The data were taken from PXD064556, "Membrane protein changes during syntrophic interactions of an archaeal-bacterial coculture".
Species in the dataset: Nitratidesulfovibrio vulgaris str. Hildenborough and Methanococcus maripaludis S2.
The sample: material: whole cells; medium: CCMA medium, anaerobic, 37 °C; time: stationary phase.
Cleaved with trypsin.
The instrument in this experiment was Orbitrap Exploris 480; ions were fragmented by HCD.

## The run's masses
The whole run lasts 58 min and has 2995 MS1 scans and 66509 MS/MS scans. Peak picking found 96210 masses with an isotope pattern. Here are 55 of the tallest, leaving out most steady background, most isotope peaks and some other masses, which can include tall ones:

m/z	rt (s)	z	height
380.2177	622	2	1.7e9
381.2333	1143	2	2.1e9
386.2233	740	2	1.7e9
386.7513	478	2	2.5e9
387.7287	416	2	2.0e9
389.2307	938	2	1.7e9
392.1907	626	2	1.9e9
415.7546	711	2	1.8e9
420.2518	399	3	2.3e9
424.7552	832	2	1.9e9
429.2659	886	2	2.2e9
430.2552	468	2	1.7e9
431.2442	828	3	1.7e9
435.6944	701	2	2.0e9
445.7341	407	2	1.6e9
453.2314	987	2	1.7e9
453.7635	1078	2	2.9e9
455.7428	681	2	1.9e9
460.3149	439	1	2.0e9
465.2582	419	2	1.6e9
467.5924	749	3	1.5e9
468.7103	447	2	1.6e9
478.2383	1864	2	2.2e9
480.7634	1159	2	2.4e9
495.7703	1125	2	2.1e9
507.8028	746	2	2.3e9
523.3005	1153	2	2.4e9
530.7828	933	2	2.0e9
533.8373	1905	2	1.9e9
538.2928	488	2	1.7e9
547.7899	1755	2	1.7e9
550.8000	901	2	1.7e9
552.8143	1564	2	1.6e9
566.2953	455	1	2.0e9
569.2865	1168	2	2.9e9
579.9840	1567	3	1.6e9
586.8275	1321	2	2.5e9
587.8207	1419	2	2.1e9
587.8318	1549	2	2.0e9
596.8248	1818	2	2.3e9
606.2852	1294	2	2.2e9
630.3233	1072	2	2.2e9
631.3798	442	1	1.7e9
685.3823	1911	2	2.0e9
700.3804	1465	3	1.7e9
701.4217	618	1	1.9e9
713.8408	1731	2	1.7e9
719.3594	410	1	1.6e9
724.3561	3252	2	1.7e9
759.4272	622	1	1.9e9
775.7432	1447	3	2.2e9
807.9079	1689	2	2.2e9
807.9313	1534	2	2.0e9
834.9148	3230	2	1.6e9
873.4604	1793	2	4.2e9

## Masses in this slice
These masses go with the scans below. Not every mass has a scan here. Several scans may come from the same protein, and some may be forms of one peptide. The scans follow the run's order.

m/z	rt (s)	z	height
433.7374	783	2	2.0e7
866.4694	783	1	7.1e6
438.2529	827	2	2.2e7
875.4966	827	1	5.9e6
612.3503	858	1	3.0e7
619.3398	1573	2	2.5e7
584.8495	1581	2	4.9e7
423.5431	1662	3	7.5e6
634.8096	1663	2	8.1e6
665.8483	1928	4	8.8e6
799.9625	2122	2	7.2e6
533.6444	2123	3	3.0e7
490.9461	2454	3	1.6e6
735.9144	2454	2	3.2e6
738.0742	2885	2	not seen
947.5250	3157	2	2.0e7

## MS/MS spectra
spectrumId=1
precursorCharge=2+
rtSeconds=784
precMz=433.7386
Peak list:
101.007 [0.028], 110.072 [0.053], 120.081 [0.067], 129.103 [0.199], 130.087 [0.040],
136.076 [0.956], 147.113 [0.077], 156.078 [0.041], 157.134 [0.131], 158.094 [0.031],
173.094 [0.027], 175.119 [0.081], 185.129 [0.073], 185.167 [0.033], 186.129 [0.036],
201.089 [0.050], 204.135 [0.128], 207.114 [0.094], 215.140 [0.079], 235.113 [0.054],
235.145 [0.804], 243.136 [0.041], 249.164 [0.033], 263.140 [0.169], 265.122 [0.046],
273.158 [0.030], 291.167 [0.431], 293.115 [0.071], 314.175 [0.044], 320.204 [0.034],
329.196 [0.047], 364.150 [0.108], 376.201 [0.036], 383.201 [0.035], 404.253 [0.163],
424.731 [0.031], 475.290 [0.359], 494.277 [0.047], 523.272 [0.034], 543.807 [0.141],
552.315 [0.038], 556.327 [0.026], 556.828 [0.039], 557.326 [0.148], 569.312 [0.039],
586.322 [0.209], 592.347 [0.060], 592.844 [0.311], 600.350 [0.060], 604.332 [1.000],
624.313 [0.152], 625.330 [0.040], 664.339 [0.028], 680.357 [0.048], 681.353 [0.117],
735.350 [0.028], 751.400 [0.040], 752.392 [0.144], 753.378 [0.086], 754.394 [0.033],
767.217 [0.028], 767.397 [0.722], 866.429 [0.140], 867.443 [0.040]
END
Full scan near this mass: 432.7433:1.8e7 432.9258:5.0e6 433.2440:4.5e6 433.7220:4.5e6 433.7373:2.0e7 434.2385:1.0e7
Likeliest peptide: VYEALSGK (secure, 99%)
Labelled peaks: y1 +K 147.113 | y2 +G 204.135 | y3 +S 291.167 | y4 +L 404.253 | y5 +A 475.290 | y6 +E 604.332 | y7 +Y 767.397 | b2 +VY 263.140 | y1-H2O 129.103 | y1-NH3 130.087 | y3-H2O 273.158 | y6-H2O 586.322 | a2 235.145 | precursor-H2O²⁺ 424.731 | internal AL-CO 157.134 | internal EA-CO 173.094 | internal AL 185.129 | internal EA 201.089 | internal YE-CO 265.122 | internal YE 293.115 | internal EAL 314.175 | internal YEA 364.150 | imm(Y) 136.076

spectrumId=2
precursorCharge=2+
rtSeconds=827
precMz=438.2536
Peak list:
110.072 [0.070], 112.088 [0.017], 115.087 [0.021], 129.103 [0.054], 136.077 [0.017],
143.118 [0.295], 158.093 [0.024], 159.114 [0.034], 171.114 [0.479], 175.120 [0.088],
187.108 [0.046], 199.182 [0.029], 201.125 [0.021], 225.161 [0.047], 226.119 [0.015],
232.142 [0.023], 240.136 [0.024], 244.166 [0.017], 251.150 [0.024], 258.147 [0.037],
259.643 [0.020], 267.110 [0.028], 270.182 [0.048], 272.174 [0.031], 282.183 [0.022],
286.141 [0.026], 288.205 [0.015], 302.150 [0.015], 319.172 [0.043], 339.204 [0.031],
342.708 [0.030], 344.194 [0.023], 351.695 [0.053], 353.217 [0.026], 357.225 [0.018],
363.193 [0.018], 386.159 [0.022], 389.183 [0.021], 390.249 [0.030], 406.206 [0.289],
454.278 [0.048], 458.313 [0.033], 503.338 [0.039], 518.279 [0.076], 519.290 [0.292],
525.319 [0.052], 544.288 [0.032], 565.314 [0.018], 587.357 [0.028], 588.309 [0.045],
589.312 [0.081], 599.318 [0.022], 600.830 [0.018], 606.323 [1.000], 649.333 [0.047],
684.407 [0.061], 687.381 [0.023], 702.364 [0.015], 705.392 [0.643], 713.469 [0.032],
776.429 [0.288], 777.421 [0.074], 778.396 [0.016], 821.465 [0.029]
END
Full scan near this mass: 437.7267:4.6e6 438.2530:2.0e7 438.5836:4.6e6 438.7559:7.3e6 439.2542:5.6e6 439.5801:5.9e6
Likeliest peptide: VAVSLSSGR (secure, 99%)
Labelled peaks: y1 +R 175.120 | y2 +G 232.142 | y3 +S 319.172 | y4 +S 406.206 | y5 +L 519.290 | y6 +S 606.323 | y7 +V 705.392 | y8 +A 776.429 | b2 +VA 171.114 | b3 +V 270.182 | y1-NH3 158.093 | y3-NH3 302.150 | y4-NH3 389.183 | y6-H2O 588.309 | y7-H2O 687.381 | y7-H2O²⁺ 344.194 | b4-H2O 339.204 | a2 143.118 | internal VS-CO 159.114 | internal VS 187.108 | internal SL 201.125 | internal AVS-H2O 240.136 | internal AVS 258.147 | imm(R-NH3) 112.088

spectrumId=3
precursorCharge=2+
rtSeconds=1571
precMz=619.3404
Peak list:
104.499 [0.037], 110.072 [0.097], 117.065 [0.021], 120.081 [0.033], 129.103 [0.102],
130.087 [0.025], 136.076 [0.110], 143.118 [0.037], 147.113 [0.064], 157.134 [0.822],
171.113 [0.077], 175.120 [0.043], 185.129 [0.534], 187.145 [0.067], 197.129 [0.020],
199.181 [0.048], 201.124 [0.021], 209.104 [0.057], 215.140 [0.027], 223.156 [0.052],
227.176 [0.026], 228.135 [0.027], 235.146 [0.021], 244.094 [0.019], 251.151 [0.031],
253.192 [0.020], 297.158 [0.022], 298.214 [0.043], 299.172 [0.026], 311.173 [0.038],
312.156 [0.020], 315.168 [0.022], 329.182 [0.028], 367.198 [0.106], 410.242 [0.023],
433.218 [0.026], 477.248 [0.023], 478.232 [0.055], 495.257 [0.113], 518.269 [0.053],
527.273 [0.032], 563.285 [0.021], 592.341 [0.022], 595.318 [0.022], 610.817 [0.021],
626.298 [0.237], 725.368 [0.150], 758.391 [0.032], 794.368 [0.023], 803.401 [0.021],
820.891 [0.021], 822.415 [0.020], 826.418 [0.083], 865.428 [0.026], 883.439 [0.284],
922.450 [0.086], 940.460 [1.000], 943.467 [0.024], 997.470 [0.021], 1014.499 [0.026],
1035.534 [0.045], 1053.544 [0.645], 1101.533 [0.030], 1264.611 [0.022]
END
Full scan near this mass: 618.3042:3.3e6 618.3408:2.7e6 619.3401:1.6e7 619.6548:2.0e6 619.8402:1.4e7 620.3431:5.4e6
Likeliest peptide: AILGGTVMQGYK (secure, 99%)
Labelled peaks: y1 +K 147.113 | y3 +GY 367.198 | y4 +Q 495.257 | y5 +M 626.298 | y6 +V 725.368 | y7 +T 826.418 | y8 +G 883.439 | y9 +G 940.460 | y10 +L 1053.544 | y10²⁺ 527.273 | b2 +AI 185.129 | b3 +L 298.214 | y1-H2O 129.103 | y1-NH3 130.087 | y4-H2O 477.248 | y4-NH3 478.232 | y8-H2O 865.428 | y8-H2O²⁺ 433.218 | y9-H2O 922.450 | y10-H2O 1035.534 | y10-H2O²⁺ 518.269 | a2 157.134 | precursor-NH3²⁺ 610.817 | internal LG-CO 143.118 | internal LG 171.113 | internal IL-CO 199.181 | internal TV 201.124 | internal IL 227.176 | internal LGG 228.135 | internal GGTV 315.168 | internal LGGT 329.182 | imm(Y) 136.076
Further peaks fit a co-eluting peptide: HIIEVYSANAYKYER (3+, m/z 619.33): y1 175.120 | b2 251.151 | y4 595.318 | y5 758.391 | y7 943.467 | y8 1014.499 | y9 1101.533

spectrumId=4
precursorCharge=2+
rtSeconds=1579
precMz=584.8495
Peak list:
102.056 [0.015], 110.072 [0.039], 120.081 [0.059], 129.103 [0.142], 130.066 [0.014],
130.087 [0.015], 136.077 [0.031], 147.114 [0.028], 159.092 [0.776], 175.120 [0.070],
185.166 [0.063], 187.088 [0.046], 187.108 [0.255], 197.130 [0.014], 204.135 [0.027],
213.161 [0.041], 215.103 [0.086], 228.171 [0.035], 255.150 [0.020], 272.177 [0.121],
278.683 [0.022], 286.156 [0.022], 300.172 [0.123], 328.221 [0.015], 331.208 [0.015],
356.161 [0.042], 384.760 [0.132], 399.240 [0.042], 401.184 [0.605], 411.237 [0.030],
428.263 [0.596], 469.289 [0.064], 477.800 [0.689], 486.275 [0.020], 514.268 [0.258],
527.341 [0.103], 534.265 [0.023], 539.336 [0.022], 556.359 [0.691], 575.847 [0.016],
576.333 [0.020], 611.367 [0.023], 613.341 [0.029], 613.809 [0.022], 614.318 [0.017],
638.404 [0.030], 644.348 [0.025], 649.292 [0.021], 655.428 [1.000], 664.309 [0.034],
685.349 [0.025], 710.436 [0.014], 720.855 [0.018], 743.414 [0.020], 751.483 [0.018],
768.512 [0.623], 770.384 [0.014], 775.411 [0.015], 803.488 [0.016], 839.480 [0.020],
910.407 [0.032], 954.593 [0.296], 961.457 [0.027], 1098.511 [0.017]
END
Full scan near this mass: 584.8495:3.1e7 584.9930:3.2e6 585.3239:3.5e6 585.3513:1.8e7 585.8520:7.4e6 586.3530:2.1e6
Likeliest peptide: DVWLVKPVGR (secure, 99%)
Labelled peaks: y1 +R 175.120 | y3 +VG 331.208 | y4 +P 428.263 | y5 +K 556.359 | y5²⁺ 278.683 | y6 +V 655.428 | y6²⁺ 328.221 | y7 +L 768.512 | y7²⁺ 384.760 | y8 +W 954.593 | y8²⁺ 477.800 | b2 +DV 215.103 | b3 +W 401.184 | b4 +L 514.268 | b5 +V 613.341 | y4-NH3 411.237 | y5-NH3 539.336 | y6-NH3 638.404 | y7-NH3 751.483 | y8-NH3²⁺ 469.289 | a2 187.108 | a4 486.275 | precursor-H2O²⁺ 575.847 | precursor-NH3²⁺ 576.333 | internal LV-CO 185.166 | internal PV 197.130 | internal LV 213.161 | internal VK 228.171 | internal WL-CO 272.177 | internal VW 286.156 | internal WL 300.172 | internal VWL 399.240 | imm(W) 159.092

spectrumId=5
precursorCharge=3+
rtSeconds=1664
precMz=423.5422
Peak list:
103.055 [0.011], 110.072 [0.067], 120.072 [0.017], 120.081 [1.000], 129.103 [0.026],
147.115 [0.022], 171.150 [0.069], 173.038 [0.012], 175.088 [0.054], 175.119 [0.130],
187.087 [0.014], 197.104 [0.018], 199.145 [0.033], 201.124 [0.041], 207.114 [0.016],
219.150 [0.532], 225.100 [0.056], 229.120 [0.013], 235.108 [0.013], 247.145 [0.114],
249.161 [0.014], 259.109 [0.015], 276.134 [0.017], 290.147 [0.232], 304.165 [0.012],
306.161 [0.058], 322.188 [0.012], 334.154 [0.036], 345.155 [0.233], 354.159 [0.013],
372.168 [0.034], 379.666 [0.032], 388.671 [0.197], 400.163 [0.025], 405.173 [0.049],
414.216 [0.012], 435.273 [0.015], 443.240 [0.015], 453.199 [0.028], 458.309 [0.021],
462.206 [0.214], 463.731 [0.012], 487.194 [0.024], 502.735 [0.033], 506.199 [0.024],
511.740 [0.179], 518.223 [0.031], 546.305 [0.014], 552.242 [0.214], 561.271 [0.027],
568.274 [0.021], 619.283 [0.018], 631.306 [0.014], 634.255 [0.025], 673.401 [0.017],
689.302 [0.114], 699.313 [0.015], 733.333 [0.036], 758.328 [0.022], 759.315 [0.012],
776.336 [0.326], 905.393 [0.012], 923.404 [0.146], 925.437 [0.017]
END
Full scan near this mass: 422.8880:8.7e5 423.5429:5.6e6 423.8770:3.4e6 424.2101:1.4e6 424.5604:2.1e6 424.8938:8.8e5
Likeliest peptide: FVVFSHFDDR (secure, 99%)
Labelled peaks: y1 +R 175.119 | y2 +D 290.147 | y3 +D 405.173 | y4 +F 552.242 | y5 +H 689.302 | y5²⁺ 345.155 | y6 +S 776.336 | y6²⁺ 388.671 | y7 +F 923.404 | y7²⁺ 462.206 | y8²⁺ +V 511.740 | y9²⁺ +V 561.271 | b2 +FV 247.145 | y6-H2O 758.328 | y6-NH3 759.315 | y6-H2O²⁺ 379.666 | y7-H2O 905.393 | y7-H2O²⁺ 453.199 | y8-H2O²⁺ 502.735 | a2 219.150 | internal VV-CO 171.150 | internal SH-CO 197.104 | internal VV 199.145 | internal FS-CO 207.114 | internal SH 225.100 | internal FS 235.108 | internal FSH-H2O 354.159 | internal FSH 372.168 | internal HFD 400.163 | internal SHFD 487.194 | imm(H) 110.072 | imm(F) 120.081

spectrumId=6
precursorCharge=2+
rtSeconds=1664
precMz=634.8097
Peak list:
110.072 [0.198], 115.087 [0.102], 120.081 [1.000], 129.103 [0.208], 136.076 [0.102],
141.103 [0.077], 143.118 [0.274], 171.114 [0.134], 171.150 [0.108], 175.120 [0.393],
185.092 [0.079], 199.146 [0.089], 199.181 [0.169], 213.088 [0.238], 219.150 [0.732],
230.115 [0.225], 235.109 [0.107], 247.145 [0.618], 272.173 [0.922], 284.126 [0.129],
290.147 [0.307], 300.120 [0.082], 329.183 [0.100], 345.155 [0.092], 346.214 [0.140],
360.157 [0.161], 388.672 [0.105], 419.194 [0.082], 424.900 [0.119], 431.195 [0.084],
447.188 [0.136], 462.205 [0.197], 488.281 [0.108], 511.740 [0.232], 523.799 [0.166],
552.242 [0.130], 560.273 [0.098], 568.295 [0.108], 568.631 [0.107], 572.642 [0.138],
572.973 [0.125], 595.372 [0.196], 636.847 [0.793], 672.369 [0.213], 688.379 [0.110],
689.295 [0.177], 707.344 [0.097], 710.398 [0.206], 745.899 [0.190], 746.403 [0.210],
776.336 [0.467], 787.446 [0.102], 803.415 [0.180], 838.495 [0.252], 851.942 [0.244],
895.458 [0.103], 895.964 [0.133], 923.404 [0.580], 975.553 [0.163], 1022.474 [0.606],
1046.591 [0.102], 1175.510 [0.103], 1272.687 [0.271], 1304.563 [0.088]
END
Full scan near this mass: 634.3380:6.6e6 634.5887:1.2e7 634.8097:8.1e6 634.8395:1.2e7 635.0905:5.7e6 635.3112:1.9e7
Same neutral mass as scan 5, in a different charge state and at about the same time. Recurring here: scan 5's y2, y4, y5²⁺, y6, y6²⁺, y7, y7²⁺ and y8²⁺.
Likeliest peptide: FVVFSHFDDR (secure, 99%)
Labelled peaks: y1 +R 175.120 | y2 +D 290.147 | y4 +FD 552.242 | y5²⁺ +H 345.155 | y6 +S 776.336 | y6²⁺ 388.672 | y7 +F 923.404 | y7²⁺ 462.205 | y8 +V 1022.474 | y8²⁺ 511.740 | b2 +FV 247.145 | b3 +V 346.214 | a2 219.150 | internal VV-CO 171.150 | internal VV 199.146 | internal FS 235.109 | imm(H) 110.072 | imm(F) 120.081

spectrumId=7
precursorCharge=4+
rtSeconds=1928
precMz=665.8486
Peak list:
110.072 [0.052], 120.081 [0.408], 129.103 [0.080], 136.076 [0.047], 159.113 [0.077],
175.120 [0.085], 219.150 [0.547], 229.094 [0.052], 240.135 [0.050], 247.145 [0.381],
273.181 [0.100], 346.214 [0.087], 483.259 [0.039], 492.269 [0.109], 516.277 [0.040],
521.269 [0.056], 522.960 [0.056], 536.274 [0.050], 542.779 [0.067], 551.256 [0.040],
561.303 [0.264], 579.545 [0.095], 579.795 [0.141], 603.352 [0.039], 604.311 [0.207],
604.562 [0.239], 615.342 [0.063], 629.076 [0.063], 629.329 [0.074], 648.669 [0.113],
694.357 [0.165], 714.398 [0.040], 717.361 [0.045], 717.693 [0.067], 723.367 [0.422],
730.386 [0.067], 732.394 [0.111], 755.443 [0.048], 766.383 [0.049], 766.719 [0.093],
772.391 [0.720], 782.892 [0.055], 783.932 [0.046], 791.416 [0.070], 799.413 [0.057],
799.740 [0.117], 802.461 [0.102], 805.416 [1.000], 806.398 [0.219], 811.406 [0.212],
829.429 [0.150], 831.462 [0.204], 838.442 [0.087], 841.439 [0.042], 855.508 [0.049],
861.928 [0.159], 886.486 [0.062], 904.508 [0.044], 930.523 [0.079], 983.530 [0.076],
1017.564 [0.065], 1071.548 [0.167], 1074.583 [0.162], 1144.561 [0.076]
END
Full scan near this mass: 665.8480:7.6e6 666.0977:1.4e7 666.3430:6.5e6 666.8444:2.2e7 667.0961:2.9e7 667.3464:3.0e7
Compared with scan 6, the neutral mass is about 1391.76 Da heavier. Recurring here: scan 6's b2, b3 and y1.
Likeliest peptide: FVVFSHFDDRSHALGVWDRLTR (probable, 90%)
Labelled peaks: y1 +R 175.120 | y4²⁺ +RLT 273.181 | y13²⁺ 783.932 | y13³⁺ 522.960 | y14³⁺ +D 561.303 | y16³⁺ +FD 648.669 | y17³⁺ +H 694.357 | y18³⁺ +S 723.367 | y19³⁺ +F 772.391 | y19⁴⁺ 579.545 | y20³⁺ +V 805.416 | y20⁴⁺ 604.311 | y21³⁺ +V 838.442 | y21⁴⁺ 629.076 | b2 +FV 247.145 | b3 +V 346.214 | b21³⁺ 829.429 | a2 219.150 | imm(H) 110.072 | imm(F) 120.081 | y19⁴⁺+i 579.795 | y20⁴⁺+i 604.562 | y21⁴⁺+i 629.329
Further peaks fit a co-eluting peptide: GTVGSVVETVIDR (2+, m/z 666.36): y5 603.352 | y6 732.394 | y7 831.462 | y8 930.523 | y9 1017.564 | y10 1074.583

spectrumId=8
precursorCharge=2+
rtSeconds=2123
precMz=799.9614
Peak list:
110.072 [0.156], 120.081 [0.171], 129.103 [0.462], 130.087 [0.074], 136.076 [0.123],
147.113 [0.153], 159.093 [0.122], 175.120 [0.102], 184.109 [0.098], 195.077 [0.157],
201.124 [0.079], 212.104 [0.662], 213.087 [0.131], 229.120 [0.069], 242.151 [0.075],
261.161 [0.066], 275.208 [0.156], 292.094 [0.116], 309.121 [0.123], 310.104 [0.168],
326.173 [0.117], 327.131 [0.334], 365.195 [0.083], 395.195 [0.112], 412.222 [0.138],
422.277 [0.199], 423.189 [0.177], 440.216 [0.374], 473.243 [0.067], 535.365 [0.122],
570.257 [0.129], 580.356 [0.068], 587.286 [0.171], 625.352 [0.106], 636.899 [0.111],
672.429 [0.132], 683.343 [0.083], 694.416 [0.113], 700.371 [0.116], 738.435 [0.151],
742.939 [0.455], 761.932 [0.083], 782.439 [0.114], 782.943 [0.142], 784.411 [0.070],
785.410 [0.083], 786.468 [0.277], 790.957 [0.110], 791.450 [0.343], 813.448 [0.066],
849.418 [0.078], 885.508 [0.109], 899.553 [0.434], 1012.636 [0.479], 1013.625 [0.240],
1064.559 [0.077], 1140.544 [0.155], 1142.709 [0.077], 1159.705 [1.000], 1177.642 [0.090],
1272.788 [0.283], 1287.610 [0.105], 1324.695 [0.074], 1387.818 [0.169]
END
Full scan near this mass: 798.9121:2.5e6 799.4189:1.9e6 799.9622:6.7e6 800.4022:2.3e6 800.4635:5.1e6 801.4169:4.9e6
Likeliest peptide: NPDIFLLNHLFKK (secure, 99%)
Labelled peaks: y1 +K 147.113 | y2 +K 275.208 | y3 +F 422.277 | y4 +L 535.365 | y5 +H 672.429 | y6 +N 786.468 | y7 +L 899.553 | y8 +L 1012.636 | y9 +F 1159.705 | y9²⁺ 580.356 | y10 +I 1272.788 | y10²⁺ 636.899 | y11 +D 1387.818 | y11²⁺ 694.416 | y12²⁺ +P 742.939 | b2 +NP 212.104 | b3 +D 327.131 | b4 +I 440.216 | b5 +F 587.286 | b6 +L 700.371 | b7 +L 813.448 | b9 +NH 1064.559 | b10 +L 1177.642 | y1-H2O 129.103 | y1-NH3 130.087 | b2-NH3 195.077 | b3-H2O 309.121 | b3-NH3 310.104 | b4-NH3 423.189 | b5-NH3 570.257 | b6-NH3 683.343 | a2 184.109 | a4 412.222 | precursor-H2O²⁺ 790.957 | precursor-NH3²⁺ 791.450 | internal DI-CO 201.124 | internal PD 213.087 | internal DI 229.120 | internal IF 261.161 | internal PDI 326.173 | internal LNH 365.195 | internal PDIF 473.243 | imm(H) 110.072 | imm(F) 120.081

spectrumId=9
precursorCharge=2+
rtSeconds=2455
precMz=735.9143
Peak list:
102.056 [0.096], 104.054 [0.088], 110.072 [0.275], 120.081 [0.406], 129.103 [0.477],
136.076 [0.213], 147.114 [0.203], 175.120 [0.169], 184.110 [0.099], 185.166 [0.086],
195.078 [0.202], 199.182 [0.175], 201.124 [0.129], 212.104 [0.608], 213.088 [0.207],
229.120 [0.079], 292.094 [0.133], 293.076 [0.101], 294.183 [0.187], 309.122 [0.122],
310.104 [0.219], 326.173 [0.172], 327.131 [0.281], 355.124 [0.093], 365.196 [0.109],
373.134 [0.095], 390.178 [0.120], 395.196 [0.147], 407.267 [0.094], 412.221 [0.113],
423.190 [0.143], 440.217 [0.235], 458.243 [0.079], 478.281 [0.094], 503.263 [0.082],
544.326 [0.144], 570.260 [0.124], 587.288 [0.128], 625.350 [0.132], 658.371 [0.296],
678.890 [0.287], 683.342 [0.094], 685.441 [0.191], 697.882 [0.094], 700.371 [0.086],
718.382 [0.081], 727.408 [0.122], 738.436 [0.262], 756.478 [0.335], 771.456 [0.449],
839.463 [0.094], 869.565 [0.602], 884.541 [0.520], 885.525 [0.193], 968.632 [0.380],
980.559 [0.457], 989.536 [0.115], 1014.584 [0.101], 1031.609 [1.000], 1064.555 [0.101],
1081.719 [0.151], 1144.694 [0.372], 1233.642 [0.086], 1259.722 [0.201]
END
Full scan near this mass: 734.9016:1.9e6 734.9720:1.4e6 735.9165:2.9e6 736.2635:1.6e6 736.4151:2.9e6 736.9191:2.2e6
Compared with scan 8, the neutral mass is about 128.09 Da lighter. Shared peaks include scan 8's b2, b3, b4, b5, b6, b9 and y1. Moved by the same mass: that scan's y3 to 294.183 (y2 here), y4 to 407.267 (y3 here), y5 to 544.326 (y4 here), y6 to 658.371 (y5 here), y7 to 771.456 (y6 here).
Likeliest peptide: NPDIFLLNHLFK (secure, 99%)
Labelled peaks: y1 +K 147.114 | y2 +F 294.183 | y3 +L 407.267 | y4 +H 544.326 | y5 +N 658.371 | y6 +L 771.456 | y7 +L 884.541 | y8 +F 1031.609 | y9 +I 1144.694 | y10 +D 1259.722 | y11²⁺ +P 678.890 | b2 +NP 212.104 | b3 +D 327.131 | b4 +I 440.217 | b5 +F 587.288 | b6 +L 700.371 | b9 +LNH 1064.555 | y1-H2O 129.103 | y8-NH3 1014.584 | b2-NH3 195.078 | b3-H2O 309.122 | b3-NH3 310.104 | b4-NH3 423.190 | b5-NH3 570.260 | b6-NH3 683.342 | a2 184.110 | a4 412.221 | internal DI-CO 201.124 | internal PD 213.088 | internal DI 229.120 | internal PDI 326.173 | internal LNH 365.196 | internal LLNH 478.281 | imm(H) 110.072 | imm(F) 120.081

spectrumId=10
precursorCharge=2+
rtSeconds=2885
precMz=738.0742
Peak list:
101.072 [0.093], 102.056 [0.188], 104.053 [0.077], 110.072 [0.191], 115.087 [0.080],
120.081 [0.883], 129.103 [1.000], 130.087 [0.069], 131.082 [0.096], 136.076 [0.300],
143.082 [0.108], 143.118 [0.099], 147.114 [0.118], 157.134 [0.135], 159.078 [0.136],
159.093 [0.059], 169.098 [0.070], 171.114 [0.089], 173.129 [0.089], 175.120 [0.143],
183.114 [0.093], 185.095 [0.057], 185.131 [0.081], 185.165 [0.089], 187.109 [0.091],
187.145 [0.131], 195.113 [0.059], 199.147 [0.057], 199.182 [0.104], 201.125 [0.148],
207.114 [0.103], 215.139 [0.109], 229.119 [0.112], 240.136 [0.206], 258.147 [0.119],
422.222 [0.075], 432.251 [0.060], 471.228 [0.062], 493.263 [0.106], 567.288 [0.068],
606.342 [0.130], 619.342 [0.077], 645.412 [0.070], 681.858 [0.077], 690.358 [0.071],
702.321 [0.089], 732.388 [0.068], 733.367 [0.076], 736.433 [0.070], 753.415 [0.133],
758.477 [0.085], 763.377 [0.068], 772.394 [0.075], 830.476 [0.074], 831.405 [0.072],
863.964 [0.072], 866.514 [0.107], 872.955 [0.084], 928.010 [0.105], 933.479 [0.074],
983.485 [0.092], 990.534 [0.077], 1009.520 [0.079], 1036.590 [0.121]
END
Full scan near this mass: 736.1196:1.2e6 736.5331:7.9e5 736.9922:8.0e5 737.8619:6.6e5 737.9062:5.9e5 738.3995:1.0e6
Likeliest peptide: none found

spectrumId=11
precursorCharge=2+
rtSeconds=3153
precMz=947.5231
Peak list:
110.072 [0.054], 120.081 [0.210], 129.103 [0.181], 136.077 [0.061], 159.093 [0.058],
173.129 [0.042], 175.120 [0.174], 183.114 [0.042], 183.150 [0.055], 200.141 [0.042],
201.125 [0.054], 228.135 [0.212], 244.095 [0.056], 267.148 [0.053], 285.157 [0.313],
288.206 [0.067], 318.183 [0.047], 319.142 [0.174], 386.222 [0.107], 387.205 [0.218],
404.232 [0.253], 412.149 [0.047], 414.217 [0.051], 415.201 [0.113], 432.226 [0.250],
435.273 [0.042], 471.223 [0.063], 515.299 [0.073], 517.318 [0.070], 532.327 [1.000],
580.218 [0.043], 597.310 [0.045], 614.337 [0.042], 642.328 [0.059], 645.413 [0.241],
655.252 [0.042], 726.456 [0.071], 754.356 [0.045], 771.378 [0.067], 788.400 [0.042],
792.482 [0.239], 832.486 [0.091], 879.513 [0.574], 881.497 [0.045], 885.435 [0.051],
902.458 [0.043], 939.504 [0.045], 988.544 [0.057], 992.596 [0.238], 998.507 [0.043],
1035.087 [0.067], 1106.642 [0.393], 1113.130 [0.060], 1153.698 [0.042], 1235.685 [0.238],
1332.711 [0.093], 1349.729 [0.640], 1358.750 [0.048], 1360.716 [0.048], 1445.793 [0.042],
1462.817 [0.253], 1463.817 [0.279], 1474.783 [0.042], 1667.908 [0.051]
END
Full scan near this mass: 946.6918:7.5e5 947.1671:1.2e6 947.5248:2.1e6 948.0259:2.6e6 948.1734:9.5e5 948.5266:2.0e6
Likeliest peptide: LNGFINENLSFLPFLR (secure, 99%)
Labelled peaks: y1 +R 175.120 | y2 +L 288.206 | y3 +F 435.273 | y4 +P 532.327 | y5 +L 645.413 | y6 +F 792.482 | y7 +S 879.513 | y8 +L 992.596 | y9 +N 1106.642 | y10 +E 1235.685 | y11 +N 1349.729 | y12 +I 1462.817 | b2 +LN 228.135 | b3 +G 285.157 | b4 +F 432.226 | b7 +INE 788.400 | y4-NH3 515.299 | y11-NH3 1332.711 | y12-NH3 1445.793 | b3-H2O 267.148 | b4-H2O 414.217 | b4-NH3 415.201 | b6-NH3 642.328 | b7-NH3 771.378 | b9-NH3 998.507 | a2 200.141 | a4 404.232 | internal LS-CO 173.129 | internal LS-H2O 183.114 | internal LS 201.125 | internal NE 244.095 | internal GFI 318.183 | internal NGF 319.142 | internal INEN 471.223 | imm(F) 120.081 | y12+i 1463.817

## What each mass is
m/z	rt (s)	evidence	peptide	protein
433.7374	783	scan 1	VYEALSGK	tolB
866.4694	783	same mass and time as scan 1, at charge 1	VYEALSGK	tolB
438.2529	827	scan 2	VAVSLSSGR	tolB
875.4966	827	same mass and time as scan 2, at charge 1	VAVSLSSGR	tolB
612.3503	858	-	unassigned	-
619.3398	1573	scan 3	AILGGTVMQGYK	tolB
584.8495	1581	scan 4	DVWLVKPVGR	tolB
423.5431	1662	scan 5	FVVFSHFDDR	tolB
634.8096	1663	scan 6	FVVFSHFDDR	tolB
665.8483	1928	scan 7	FVVFSHFDDRSHALGVWDRLTR	tolB
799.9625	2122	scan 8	NPDIFLLNHLFKK	tolB
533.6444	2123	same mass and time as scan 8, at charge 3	NPDIFLLNHLFKK	tolB
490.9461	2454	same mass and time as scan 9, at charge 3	NPDIFLLNHLFK	tolB
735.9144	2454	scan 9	NPDIFLLNHLFK	tolB
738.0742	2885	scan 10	unassigned	-
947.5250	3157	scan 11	LNGFINENLSFLPFLR	tolB

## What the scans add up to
- Scans 1, 2, 3, 4, 5, 6, 7, 8, 9 and 11: 9 peptides of Tol-Pal system protein TolB (tolB, Q726K4, Nitratidesulfovibrio vulgaris). These scans cover residues 64-79, 85-96, 132-139, 192-201, 224-245 and 268-289 of its 442 residues.